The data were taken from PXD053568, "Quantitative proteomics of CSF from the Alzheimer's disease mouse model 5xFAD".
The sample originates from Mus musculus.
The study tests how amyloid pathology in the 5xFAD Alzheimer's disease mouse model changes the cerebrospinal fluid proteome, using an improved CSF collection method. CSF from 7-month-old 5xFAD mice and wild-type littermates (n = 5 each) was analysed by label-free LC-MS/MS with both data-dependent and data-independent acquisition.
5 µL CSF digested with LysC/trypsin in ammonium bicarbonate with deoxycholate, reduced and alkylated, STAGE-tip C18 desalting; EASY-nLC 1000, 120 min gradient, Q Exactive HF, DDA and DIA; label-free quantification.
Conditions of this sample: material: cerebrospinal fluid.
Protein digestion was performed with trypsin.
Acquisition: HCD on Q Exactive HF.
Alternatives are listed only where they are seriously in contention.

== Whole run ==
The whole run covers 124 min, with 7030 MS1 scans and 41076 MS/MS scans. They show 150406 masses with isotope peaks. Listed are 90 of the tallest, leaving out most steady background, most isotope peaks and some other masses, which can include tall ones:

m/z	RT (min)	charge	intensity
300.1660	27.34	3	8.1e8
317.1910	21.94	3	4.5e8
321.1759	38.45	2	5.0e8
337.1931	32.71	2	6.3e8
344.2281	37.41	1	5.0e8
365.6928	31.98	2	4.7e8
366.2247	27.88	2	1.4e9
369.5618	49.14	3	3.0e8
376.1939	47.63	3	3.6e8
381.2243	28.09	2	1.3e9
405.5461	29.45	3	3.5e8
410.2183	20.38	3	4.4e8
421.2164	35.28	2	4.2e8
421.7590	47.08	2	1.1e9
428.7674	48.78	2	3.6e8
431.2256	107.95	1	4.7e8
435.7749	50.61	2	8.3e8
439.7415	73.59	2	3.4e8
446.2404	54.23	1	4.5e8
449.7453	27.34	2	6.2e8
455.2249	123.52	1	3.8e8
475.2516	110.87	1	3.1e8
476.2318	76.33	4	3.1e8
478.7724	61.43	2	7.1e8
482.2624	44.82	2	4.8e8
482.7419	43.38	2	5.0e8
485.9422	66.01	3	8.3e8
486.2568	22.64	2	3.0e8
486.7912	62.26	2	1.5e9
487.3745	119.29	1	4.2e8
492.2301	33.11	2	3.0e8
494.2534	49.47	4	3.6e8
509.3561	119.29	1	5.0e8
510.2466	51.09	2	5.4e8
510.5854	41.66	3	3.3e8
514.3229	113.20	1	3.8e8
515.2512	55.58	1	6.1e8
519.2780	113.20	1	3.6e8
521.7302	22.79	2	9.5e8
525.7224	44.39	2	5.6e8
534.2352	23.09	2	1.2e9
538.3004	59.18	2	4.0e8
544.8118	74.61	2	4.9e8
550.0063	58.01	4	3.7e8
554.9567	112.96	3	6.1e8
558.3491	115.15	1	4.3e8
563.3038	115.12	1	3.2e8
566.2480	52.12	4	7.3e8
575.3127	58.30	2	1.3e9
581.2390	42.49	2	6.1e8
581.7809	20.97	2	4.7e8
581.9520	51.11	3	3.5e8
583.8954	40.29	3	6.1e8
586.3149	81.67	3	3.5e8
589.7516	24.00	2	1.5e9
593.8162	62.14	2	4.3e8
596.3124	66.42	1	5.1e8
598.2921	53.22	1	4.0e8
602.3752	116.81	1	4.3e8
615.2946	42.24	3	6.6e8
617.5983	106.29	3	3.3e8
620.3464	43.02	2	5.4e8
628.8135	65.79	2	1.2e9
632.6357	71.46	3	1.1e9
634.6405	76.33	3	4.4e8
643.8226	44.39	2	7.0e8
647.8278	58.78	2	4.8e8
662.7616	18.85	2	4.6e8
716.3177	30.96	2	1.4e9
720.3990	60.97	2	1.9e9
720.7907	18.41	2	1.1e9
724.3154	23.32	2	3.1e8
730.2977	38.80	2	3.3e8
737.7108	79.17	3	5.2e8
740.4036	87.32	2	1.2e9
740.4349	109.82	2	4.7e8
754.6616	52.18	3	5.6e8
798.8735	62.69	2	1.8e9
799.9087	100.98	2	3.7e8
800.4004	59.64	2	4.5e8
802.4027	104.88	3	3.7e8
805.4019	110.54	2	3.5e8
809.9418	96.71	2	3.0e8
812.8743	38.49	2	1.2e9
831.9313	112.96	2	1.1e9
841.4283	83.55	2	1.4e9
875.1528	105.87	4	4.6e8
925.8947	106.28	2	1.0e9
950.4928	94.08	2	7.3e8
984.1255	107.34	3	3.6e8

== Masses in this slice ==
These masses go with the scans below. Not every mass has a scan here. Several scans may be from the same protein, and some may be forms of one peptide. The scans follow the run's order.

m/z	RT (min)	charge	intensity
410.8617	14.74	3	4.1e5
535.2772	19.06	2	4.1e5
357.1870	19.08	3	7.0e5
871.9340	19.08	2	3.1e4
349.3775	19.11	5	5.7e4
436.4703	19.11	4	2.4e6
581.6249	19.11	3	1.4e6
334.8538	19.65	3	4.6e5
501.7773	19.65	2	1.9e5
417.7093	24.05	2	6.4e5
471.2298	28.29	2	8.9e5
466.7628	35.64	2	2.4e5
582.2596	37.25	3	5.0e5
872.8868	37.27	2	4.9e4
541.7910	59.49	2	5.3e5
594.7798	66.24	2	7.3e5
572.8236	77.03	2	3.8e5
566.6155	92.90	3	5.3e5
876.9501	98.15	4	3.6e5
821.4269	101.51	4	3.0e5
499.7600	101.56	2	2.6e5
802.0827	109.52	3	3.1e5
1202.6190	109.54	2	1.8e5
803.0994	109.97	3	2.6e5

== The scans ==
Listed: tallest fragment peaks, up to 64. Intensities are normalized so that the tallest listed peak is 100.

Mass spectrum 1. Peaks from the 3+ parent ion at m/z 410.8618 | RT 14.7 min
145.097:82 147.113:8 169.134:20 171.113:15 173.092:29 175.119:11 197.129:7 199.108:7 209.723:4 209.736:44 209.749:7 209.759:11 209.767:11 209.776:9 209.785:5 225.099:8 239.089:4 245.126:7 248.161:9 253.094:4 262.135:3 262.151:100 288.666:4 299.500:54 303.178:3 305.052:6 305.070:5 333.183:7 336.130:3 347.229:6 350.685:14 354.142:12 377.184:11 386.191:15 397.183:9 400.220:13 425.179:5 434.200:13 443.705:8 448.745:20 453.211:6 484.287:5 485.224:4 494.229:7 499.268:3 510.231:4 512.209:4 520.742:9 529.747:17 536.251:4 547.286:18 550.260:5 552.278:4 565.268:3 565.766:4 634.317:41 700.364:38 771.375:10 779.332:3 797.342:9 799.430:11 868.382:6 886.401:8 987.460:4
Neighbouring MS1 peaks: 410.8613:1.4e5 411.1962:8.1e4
Top candidate: TAATDHSLGDSR [0.99]
Peak identities: 145.097 a2, 171.113 LG internal, 173.092 b2, 175.119 y1, 225.099 HS internal, 245.126 y2-NH3, 253.094 DH internal, 262.151 y2, 336.130 TDH-H2O internal, 354.142 TDH internal, 386.191 y7++, 425.179 ATDH internal, 434.200 y4, 443.705 y8++, 453.211 DHSL internal, 494.229 y9++, 520.742 y10-H2O++, 529.747 y10++, 547.286 y5, 565.268 y11++, 565.766 y11++ M+1, 634.317 y6, 771.375 y7, 886.401 y8, 987.460 y9

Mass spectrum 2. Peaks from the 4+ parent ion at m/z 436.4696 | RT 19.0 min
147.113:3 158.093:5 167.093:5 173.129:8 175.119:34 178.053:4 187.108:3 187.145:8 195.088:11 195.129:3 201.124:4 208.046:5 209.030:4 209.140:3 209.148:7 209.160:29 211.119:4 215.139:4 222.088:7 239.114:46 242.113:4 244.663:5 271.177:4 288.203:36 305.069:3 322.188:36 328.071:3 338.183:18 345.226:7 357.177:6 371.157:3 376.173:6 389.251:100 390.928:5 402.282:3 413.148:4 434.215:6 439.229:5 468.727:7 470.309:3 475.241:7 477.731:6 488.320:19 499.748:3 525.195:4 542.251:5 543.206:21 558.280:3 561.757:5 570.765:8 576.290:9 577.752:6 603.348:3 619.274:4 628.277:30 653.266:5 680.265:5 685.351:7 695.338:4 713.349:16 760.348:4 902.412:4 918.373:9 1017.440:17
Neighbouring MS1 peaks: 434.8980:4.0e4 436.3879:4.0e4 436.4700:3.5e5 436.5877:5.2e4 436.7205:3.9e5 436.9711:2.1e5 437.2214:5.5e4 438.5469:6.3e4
Top candidate: THVTHHPGSEGDVTLR [0.99]
Peak identities: 158.093 y1-NH3, 173.129 VT-CO internal, 175.119 y1, 187.145 TL-CO internal, 195.129 y3++, 201.124 VT internal, 211.119 a2, 215.139 TL internal, 239.114 b2, 242.113 PGS internal, 244.663 y4++, 271.177 y2-NH3, 288.203 y2, 338.183 b3, 357.177 b6++, 371.157 PGSE internal, 376.173 THH internal, 389.251 y3, 434.215 b8++, 439.229 b4, 468.727 b9-H2O++, 470.309 y4-H2O, 475.241 HVTH internal, 477.731 b9++, 488.320 y4, 542.251 b10++, 543.206 PGSEGD internal, 558.280 b5-H2O, 561.757 b11-H2O++, 570.765 b11++, 576.290 b5, 603.348 y5, 619.274 b12-H2O++, 628.277 b12++, 685.351 a6, 695.338 b6-H2O, 713.349 b6

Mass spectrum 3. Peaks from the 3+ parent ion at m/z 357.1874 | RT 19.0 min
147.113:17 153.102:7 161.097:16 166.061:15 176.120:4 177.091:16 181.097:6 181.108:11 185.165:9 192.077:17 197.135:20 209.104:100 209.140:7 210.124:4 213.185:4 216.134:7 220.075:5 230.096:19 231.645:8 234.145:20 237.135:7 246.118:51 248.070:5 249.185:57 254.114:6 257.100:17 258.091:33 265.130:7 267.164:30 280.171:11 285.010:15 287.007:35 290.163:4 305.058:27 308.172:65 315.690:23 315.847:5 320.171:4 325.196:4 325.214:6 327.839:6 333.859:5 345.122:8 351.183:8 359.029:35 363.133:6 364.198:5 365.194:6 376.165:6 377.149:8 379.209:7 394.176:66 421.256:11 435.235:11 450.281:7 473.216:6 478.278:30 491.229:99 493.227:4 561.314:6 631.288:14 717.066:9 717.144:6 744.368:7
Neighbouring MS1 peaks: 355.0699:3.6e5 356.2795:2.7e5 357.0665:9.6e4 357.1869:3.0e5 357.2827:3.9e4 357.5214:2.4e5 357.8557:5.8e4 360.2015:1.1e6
Top candidate: AHVIGTPC(cam)SK [0.99]
Peak identities: 147.113 y1, 181.108 a2, 209.104 b2, 209.140 HV-CO internal, 216.134 y2-H2O, 220.075 C(cam)S-CO internal, 230.096 PC(cam)-CO internal, 234.145 y2, 237.135 HV internal, 246.118 y4++, 248.070 C(cam)S internal, 258.091 PC(cam) internal, 308.172 b3, 345.122 PC(cam)S internal, 351.183 precursor-H2O+++, 376.165 y3-H2O, 377.149 y3-NH3, 394.176 y3, 421.256 b4, 450.281 a5, 473.216 y4-H2O, 478.278 b5, 491.229 y4, 561.314 b6-H2O, 631.288 y6-H2O, 744.368 y7-H2O

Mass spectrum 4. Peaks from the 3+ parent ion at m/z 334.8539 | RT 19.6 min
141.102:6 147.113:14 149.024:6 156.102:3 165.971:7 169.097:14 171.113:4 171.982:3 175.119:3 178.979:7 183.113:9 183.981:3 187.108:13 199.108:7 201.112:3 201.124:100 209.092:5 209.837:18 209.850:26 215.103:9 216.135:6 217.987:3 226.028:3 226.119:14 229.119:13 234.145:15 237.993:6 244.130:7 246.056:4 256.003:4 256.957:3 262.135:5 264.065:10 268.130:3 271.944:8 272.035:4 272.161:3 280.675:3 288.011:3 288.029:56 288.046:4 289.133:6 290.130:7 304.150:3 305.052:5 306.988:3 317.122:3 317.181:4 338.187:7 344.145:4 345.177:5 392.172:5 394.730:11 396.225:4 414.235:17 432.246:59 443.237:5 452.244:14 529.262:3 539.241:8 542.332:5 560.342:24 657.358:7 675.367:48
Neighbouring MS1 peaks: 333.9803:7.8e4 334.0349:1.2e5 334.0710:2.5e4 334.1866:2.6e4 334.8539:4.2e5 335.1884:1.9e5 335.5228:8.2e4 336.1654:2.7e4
Top candidate: VDLDKPTSK [0.99]
Peak identities: 147.113 y1, 187.108 a2, 215.103 b2, 216.135 y2-H2O, 234.145 y2, 272.161 y5-NH3++, 280.675 y5++, 317.181 y3-H2O, 338.187 y6++, 344.145 DLD internal, 394.730 y7++, 414.235 y4-H2O, 432.246 y4, 443.237 y8-H2O++, 452.244 y8++, 542.332 y5-H2O, 560.342 y5, 657.358 y6-H2O, 675.367 y6

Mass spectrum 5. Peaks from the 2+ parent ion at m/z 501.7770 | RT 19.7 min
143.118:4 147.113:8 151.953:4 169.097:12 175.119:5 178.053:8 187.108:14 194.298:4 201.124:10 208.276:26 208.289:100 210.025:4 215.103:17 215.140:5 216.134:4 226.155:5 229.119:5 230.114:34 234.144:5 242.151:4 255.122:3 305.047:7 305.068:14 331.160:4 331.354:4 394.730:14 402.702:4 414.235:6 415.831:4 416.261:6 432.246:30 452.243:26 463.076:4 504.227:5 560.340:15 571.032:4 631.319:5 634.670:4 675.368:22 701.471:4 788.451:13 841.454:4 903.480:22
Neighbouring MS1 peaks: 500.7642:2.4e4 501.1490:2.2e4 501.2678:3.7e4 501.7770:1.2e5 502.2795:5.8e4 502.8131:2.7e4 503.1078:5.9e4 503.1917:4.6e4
Same neutral mass as scan 4, at another charge and at about the same time. Shared peaks include scan 4's b2, y1, y2, y4, y5, y6, y7++ and y8++.
Top candidate: VDLDKPTSK [0.99]
Peak identities: 147.113 y1, 187.108 a2, 215.103 b2, 216.134 y2-H2O, 234.144 y2, 394.730 y7++, 414.235 y4-H2O, 432.246 y4, 452.243 y8++, 560.340 y5, 675.368 y6, 788.451 y7, 903.480 y8

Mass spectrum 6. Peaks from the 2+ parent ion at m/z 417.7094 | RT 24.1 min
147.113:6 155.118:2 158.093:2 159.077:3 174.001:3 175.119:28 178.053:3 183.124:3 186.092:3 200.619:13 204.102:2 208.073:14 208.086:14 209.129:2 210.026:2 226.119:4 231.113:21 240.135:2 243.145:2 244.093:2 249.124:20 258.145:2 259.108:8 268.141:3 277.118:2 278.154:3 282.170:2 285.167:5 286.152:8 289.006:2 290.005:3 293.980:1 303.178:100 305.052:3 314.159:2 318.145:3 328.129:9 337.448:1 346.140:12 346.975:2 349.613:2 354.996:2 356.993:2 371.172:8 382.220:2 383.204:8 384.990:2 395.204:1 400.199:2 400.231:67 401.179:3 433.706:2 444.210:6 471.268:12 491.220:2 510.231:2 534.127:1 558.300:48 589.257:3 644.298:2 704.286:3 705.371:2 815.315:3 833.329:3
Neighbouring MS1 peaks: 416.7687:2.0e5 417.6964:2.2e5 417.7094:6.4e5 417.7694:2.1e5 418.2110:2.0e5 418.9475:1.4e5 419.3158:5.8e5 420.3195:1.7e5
Top candidate: EFSAPQR [0.99]
Peak identities: 158.093 y1-NH3, 159.077 SA internal, 175.119 y1, 226.119 PQ internal, 249.124 a2, 259.108 b2-H2O, 277.118 b2, 285.167 y2-H2O, 286.152 y2-NH3, 303.178 y2, 346.140 b3-H2O, 382.220 y3-H2O, 383.204 y3-NH3, 400.231 y3, 471.268 y4, 558.300 y5, 705.371 y6

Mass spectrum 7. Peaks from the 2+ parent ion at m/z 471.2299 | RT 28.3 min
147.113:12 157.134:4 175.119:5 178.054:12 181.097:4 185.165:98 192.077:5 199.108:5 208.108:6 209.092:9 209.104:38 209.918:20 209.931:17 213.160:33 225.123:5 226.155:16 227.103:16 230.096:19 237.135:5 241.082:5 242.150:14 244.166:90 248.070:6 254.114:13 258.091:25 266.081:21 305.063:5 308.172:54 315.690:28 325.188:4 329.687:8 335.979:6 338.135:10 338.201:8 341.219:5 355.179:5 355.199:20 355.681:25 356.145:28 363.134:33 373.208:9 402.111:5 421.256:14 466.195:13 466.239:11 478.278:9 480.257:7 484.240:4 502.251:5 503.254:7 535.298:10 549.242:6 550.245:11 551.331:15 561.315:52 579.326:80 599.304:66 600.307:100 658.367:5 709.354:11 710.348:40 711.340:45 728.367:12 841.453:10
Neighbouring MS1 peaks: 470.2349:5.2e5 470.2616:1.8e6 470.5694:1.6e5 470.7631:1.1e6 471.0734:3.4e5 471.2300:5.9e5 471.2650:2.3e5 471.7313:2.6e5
Relative to scan 3, this peptide measures about 128.10 Da lighter. Shared peaks include scan 3's b2, b3, b4 and b5. Shifted by that mass: that scan's y3 to 266.081 (y2 here), y4 to 363.134 (y3 here).
Top candidate: AHVIGTPC(cam)S [0.99]
Peak identities: 209.104 b2, 248.070 y2-H2O, 266.081 y2, 308.172 b3, 329.687 b7-H2O++, 363.134 y3, 421.256 b4, 478.278 b5, 551.331 a6, 561.315 b6-H2O, 579.326 b6, 658.367 b7-H2O

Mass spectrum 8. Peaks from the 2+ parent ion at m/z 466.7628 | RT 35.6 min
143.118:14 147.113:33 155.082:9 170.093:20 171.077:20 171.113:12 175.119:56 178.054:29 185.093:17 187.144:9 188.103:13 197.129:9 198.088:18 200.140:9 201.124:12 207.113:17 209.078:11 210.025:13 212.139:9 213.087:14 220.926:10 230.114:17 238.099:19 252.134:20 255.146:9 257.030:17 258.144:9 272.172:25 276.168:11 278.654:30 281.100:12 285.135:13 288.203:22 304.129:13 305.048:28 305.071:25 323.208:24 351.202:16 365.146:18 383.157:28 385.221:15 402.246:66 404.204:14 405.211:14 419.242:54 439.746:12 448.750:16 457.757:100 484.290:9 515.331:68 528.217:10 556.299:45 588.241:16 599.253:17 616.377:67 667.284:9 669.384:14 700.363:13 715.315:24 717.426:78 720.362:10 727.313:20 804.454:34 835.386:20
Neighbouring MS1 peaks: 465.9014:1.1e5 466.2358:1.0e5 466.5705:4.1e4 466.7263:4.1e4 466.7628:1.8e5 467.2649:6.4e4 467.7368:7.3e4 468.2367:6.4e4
Top candidate: QSTTLNLR [0.99]
Peak identities: 175.119 y1, 188.103 a2, 198.088 b2-H2O, 288.203 y2, 385.221 y3-NH3, 402.246 y3, 457.757 precursor-H2O++, 515.331 y4, 616.377 y5, 717.426 y6, 804.454 y7

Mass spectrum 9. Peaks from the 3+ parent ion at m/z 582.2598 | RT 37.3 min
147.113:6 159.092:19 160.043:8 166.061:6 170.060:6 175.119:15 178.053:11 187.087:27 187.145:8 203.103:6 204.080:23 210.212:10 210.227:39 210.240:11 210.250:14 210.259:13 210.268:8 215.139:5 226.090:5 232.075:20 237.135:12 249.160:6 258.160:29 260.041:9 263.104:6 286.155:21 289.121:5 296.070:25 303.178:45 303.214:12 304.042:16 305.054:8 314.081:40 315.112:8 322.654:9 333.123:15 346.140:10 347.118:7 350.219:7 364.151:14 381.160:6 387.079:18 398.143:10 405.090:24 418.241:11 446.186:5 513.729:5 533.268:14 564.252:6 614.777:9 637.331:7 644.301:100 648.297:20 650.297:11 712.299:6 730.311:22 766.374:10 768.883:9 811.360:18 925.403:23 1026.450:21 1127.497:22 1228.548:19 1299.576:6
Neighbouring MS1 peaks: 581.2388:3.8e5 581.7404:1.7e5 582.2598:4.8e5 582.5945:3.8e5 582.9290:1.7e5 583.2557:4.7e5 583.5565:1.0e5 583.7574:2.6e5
Top candidate: VWC(cam)ATTTNYDDDRK [0.99]
Peak identities: 147.113 y1, 159.092 W immonium, 258.160 a2, 286.155 b2, 303.214 y2, 315.112 C(cam)AT-H2O internal, 333.123 C(cam)AT internal, 418.241 y3, 446.186 b3, 513.729 y8++, 533.268 y4, 564.252 y9++, 614.777 y10++, 648.297 y5, 650.297 y11++, 730.311 y12++, 811.360 y6, 925.403 y7, 1026.450 y8, 1127.497 y9, 1228.548 y10, 1299.576 y11

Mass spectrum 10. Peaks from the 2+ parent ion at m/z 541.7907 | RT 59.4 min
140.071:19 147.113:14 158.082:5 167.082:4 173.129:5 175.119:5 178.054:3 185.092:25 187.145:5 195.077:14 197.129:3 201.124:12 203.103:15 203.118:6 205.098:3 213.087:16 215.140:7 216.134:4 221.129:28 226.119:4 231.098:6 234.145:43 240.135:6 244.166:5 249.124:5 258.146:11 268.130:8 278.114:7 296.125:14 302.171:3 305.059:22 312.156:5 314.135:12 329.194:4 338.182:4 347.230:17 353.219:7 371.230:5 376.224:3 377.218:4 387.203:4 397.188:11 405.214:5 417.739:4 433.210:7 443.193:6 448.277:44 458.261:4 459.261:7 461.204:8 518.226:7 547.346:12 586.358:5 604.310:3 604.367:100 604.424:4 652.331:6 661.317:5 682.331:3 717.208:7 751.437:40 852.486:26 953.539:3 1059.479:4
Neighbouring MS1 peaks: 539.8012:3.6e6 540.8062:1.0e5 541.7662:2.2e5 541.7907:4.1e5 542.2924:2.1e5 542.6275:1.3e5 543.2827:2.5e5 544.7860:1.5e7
Top candidate: ETTFGVTLSK [0.99]
Peak identities: 147.113 y1, 173.129 VT-CO internal, 187.145 TL-CO internal, 197.129 TL-H2O internal, 201.124 VT internal, 203.103 a2, 205.098 FG internal, 213.087 b2-H2O, 215.140 TL internal, 216.134 y2-H2O, 221.129 TF-CO internal, 231.098 b2, 234.145 y2, 240.135 GVT-H2O internal, 249.124 TF internal, 258.146 GVT internal, 302.171 TLS internal, 314.135 b3-H2O, 347.230 y3, 371.230 GVTL internal, 376.224 y7++, 405.214 TFGV internal, 417.739 y8-H2O++, 448.277 y4, 461.204 b4-H2O, 518.226 b5-H2O, 547.346 y5, 586.358 y6-H2O, 604.367 y6, 751.437 y7, 852.486 y8, 953.539 y9

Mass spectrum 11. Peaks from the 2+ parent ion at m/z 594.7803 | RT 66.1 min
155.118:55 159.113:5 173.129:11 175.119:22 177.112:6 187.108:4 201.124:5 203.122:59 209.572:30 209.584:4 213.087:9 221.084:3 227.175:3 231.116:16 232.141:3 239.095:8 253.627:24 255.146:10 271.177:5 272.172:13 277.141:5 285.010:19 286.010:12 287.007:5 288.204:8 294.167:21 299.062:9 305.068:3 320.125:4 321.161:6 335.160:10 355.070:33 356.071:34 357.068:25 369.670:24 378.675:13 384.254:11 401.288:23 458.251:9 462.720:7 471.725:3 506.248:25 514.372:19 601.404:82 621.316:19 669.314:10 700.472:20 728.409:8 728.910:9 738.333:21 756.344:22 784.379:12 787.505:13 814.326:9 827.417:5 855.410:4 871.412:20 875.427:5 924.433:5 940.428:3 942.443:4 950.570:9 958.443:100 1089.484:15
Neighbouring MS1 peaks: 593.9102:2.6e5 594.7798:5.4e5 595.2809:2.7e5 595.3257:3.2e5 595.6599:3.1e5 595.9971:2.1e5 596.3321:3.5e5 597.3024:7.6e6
Top candidate: VMSSYYWPR [0.99]
Peak identities: 175.119 y1, 203.122 a2, 231.116 b2, 255.146 y2-NH3, 272.172 y2, 458.251 y3, 621.316 y4, 784.379 y5, 871.412 y6, 940.428 y7-H2O, 958.443 y7, 1089.484 y8

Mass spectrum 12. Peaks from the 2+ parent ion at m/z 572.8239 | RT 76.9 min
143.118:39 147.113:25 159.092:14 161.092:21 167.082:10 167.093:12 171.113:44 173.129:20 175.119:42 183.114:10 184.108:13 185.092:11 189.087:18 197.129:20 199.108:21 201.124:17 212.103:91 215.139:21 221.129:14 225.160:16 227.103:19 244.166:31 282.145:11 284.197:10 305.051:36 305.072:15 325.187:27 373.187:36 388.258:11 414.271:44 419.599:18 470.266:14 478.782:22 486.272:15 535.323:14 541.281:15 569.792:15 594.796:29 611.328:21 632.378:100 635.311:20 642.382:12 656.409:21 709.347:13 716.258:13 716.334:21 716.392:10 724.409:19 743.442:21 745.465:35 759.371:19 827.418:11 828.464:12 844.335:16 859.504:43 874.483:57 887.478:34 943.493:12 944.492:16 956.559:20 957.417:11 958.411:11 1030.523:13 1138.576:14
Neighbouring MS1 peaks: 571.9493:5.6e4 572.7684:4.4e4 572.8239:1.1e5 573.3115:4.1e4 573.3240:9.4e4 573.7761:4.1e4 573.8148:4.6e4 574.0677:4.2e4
Top candidate: TSPNLPFQIK [0.99]
Peak identities: 147.113 y1, 161.092 a2, 189.087 b2, 325.187 PNL internal, 373.187 PFQ internal, 388.258 y3, 470.266 y8-NH3++, 478.782 y8++, 486.272 LPFQ internal, 535.323 y4, 632.378 y5, 745.465 y6, 859.504 y7, 956.559 y8

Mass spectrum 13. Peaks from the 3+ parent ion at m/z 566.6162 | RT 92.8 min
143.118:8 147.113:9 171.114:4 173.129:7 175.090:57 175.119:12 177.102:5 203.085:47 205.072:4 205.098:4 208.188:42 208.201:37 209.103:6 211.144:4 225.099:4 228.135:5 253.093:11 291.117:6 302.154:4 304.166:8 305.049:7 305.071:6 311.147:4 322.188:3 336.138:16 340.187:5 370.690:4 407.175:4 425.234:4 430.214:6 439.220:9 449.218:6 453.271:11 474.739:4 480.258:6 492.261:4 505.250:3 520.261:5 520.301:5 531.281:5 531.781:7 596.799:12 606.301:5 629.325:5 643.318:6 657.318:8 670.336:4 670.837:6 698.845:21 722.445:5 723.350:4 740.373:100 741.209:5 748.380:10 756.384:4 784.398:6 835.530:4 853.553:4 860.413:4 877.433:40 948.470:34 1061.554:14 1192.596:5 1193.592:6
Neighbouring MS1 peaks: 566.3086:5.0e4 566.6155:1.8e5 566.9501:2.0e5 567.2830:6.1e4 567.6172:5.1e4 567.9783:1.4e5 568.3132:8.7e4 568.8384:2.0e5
Top candidate: MAVGFMLAHPYGFTR [0.99]
Peak identities: 143.118 AV-CO internal, 171.114 AV internal, 175.090 a2, 175.119 y1, 177.102 GF-CO internal, 203.085 b2, 205.098 GF internal, 209.103 AH internal, 228.135 AVG internal, 302.154 b3, 304.166 VGF internal, 322.188 LAH internal, 336.138 GFM internal, 370.690 y6++, 430.214 y7-H2O++, 439.220 y7++, 474.739 y8++, 480.258 y4, 531.281 y9++, 596.799 y10++, 643.318 y5, 670.336 y11++, 670.837 y11++ M+1, 698.845 y12++, 723.350 y6-NH3, 740.373 y6, 748.380 y13++, 860.413 y7-NH3, 877.433 y7, 948.470 y8, 1061.554 y9, 1192.596 y10, 1193.592 y10 M+1

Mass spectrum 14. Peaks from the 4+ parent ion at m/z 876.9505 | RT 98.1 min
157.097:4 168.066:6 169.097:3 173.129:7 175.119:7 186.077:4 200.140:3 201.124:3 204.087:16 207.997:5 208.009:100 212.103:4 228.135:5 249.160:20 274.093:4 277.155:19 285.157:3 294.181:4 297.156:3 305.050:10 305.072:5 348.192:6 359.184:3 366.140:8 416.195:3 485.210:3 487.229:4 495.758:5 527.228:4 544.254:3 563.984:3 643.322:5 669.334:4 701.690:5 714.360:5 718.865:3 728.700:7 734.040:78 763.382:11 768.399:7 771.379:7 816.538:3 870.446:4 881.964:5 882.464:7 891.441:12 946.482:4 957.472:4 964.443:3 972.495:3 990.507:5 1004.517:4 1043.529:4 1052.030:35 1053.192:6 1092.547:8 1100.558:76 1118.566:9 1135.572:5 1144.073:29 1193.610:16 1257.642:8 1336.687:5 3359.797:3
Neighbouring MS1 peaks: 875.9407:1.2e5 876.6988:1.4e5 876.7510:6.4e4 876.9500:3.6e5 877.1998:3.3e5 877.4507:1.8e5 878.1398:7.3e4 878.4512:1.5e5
Top candidate: YLAPNGFAGVQVSPPNENIVVHSPSRPWWER at M+1 [0.99]
Peak identities: 157.097 GV internal, 169.097 AP internal, 175.119 y1, 200.140 VQ-CO internal, 212.103 PN internal, 228.135 VQ internal, 249.160 a2, 277.155 b2, 285.157 GVQ internal, 348.192 b3, 416.195 PNGF internal, 487.229 PNGFA internal, 544.254 PNGFAG internal, 669.334 y10++, 701.690 y17+++, 718.865 y11++, 734.040 y18+++, 763.382 b7, 768.399 y12++, 881.964 y14++, 882.464 y14++ M+1, 891.441 b9, 946.482 y15++, 972.495 b10-H2O, 990.507 b10, 1052.030 y17++, 1100.558 y18++, 1118.566 b11, 1144.073 y19++, 1193.610 y20++, 1257.642 y21++

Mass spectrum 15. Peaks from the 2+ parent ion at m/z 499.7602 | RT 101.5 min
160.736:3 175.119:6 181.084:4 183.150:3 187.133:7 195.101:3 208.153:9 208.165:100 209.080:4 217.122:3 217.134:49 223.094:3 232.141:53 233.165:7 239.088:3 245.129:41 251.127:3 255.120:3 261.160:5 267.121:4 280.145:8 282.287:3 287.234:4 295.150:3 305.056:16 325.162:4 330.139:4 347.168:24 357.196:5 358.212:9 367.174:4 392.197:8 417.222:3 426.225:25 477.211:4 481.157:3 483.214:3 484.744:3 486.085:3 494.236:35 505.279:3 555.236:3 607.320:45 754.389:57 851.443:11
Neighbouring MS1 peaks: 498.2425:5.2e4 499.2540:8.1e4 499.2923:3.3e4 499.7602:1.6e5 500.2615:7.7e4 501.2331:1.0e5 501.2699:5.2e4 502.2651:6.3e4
Top candidate: FPFLFN(deam)GR [0.99]
Peak identities: 175.119 y1, 217.134 a2, 232.141 y2, 233.165 FL-CO internal, 245.129 b2, 261.160 FL internal, 330.139 y3-NH3, 347.168 y3, 358.212 PFL internal, 392.197 b3, 426.225 y7++, 477.211 y4-NH3, 494.236 y4, 505.279 b4, 607.320 y5, 754.389 y6, 851.443 y7

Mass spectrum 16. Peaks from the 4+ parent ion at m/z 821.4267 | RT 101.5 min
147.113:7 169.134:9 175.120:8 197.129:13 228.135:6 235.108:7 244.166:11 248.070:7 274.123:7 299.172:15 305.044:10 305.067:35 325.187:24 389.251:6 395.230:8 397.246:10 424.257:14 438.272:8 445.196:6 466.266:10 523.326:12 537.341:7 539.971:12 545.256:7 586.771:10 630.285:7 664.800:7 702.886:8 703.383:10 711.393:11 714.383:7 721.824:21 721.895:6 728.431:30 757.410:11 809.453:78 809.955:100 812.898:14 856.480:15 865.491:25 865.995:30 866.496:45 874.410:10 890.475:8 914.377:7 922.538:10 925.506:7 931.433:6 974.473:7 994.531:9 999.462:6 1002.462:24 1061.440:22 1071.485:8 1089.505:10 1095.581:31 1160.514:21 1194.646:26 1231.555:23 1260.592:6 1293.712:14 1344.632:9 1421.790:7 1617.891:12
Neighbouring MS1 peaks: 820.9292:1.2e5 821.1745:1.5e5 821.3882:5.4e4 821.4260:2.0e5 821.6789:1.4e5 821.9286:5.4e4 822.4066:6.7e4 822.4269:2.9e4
Top candidate: IDRESLC(cam)GASTSC(cam)LLPVQVVTEHPLELTR at M+2 [0.99]
Peak identities: 169.134 PV-CO internal, 175.120 y1, 197.129 PV internal, 228.135 VQ internal, 248.070 SC(cam) internal, 274.123 LC(cam) internal, 325.187 PVQ internal, 389.251 y3, 424.257 PVQV internal, 438.272 LPVQ internal, 523.326 PVQVV internal, 539.971 y14+++, 545.256 b10++, 586.771 b11-H2O++, 630.285 b12-H2O++, 702.886 y12-NH3++, 703.383 y12-NH3++ M+1, 711.393 y12++, 714.383 b6, 728.431 y6, 809.453 y14++, 809.955 y14++ M+1, 865.491 y7, 865.995 y15++, 866.496 y15++ M+1, 874.410 b7, 922.538 y16++, 931.433 b8, 974.473 a9, 994.531 y8, 1002.462 b9, 1071.485 b10-H2O, 1089.505 b10, 1095.581 y9, 1194.646 y10, 1293.712 y11, 1421.790 y12, 1617.891 y14

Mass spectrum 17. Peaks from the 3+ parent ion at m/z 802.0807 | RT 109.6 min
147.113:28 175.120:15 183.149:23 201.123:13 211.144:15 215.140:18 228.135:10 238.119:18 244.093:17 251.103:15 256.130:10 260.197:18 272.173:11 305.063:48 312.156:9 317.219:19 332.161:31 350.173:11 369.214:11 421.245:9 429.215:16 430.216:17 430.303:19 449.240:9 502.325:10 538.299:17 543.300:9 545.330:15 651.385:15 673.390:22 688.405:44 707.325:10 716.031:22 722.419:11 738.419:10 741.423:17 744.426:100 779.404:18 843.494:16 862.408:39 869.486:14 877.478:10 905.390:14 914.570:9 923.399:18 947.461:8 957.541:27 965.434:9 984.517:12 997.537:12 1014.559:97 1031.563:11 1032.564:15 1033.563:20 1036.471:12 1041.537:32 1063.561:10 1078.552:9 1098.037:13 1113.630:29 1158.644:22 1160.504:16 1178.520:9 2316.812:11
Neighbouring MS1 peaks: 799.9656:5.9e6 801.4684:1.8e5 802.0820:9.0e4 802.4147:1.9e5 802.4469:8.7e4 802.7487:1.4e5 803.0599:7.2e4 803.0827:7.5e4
Top candidate: YSVVEESEPGTLVGNVAQDLGLK [0.99]
Peak identities: 147.113 y1, 215.140 TL internal, 238.119 PGT-H2O internal, 244.093 QD internal, 251.103 b2, 256.130 PGT internal, 260.197 y2, 317.219 y3, 332.161 b3-H2O, 350.173 b3, 369.214 PGTL internal, 421.245 a4, 430.303 y4, 449.240 b4, 545.330 y5, 673.390 y6, 707.325 b6, 741.423 y15++, 744.426 y7, 843.494 y8, 905.390 b8-H2O, 923.399 b8, 957.541 y9, 997.537 y10-NH3, 1014.559 y10, 1113.630 y11, 1160.504 b11-H2O, 1178.520 b11

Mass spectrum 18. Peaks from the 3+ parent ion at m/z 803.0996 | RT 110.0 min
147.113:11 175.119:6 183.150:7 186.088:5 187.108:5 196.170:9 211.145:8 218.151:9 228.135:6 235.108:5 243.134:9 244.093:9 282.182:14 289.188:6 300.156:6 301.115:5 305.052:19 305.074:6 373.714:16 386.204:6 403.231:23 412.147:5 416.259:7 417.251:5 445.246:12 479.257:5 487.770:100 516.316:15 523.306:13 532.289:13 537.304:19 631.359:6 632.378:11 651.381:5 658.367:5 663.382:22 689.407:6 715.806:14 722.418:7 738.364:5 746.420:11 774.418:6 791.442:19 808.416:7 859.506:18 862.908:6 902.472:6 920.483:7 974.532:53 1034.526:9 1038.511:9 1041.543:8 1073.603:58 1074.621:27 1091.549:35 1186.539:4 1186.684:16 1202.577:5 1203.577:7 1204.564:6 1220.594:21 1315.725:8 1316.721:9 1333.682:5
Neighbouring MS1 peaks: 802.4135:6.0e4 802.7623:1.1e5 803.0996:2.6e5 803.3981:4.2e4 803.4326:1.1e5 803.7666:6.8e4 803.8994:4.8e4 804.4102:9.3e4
Top candidate: unidentified

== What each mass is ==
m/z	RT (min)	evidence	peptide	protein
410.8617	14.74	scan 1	TAATDHSLGDSR	Tgoln1 (or a close relative)
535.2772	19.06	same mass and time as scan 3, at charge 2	AHVIGTPC(cam)SK	Omg
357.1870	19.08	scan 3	AHVIGTPC(cam)SK	Omg
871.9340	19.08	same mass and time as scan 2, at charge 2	THVTHHPGSEGDVTLR	H2-Q10
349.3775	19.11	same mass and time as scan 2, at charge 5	THVTHHPGSEGDVTLR	H2-Q10
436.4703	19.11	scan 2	THVTHHPGSEGDVTLR	H2-Q10
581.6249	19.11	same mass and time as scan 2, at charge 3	THVTHHPGSEGDVTLR	H2-Q10
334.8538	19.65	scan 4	VDLDKPTSK	Tgoln1 (or a close relative)
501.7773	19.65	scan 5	VDLDKPTSK	Tgoln1 (or a close relative)
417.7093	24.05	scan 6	EFSAPQR	Pcdhgc5
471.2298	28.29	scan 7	AHVIGTPC(cam)S	Omg
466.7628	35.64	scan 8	QSTTLNLR	Omg
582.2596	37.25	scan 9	VWC(cam)ATTTNYDDDRK	Mmp2
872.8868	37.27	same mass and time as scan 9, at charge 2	VWC(cam)ATTTNYDDDRK	Mmp2
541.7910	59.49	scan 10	ETTFGVTLSK	Omg
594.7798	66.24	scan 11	VMSSYYWPR	Amy1
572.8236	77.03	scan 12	TSPNLPFQIK	Pcdhgc5
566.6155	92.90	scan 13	MAVGFMLAHPYGFTR	Amy1 (or a close relative)
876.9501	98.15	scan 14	YLAPNGFAGVQVSPPNENIVVHSPSRPWWER at M+1	Amy1
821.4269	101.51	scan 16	IDRESLC(cam)GASTSC(cam)LLPVQVVTEHPLELTR at M+2	Pcdhgc5
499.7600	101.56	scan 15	FPFLFN(deam)GR	Mmp2
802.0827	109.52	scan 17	YSVVEESEPGTLVGNVAQDLGLK	Pcdhgc5
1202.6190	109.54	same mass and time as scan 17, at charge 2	YSVVEESEPGTLVGNVAQDLGLK	Pcdhgc5
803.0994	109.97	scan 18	unlabelled	-

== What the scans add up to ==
- Scans 1, 4 and 5: 2 peptides of Trans-Golgi network integral membrane protein 1 (Tgoln1, Q62313). These scans cover residues 88-99 and 172-180 of its 353 residues. Each could also come from a close relative.
- Scans 3, 7, 8 and 10: 4 peptides of Oligodendrocyte-myelin glycoprotein (Omg, Q63912). These scans cover residues 247-256, 311-320 and 396-403 of its 440 residues.
- Scans 6, 12, 16 and 17: 4 peptides of Protocadherin gamma-C5 (Pcdhgc5, Q91XW9). These scans cover residues 33-55, 90-118, 389-398 and 572-578 of its 944 residues.
- Scans 9 and 15: 2 peptides of 72 kDa type IV collagenase (Mmp2, P33434). These scans cover residues 235-242 and 373-386 of its 662 residues.
- Scans 11, 13 and 14: 3 peptides of Alpha-amylase 1 (Amy1, P00687). These scans cover residues 46-76 and 338-361 of its 511 residues. 1 of the peptides could also come from a close relative.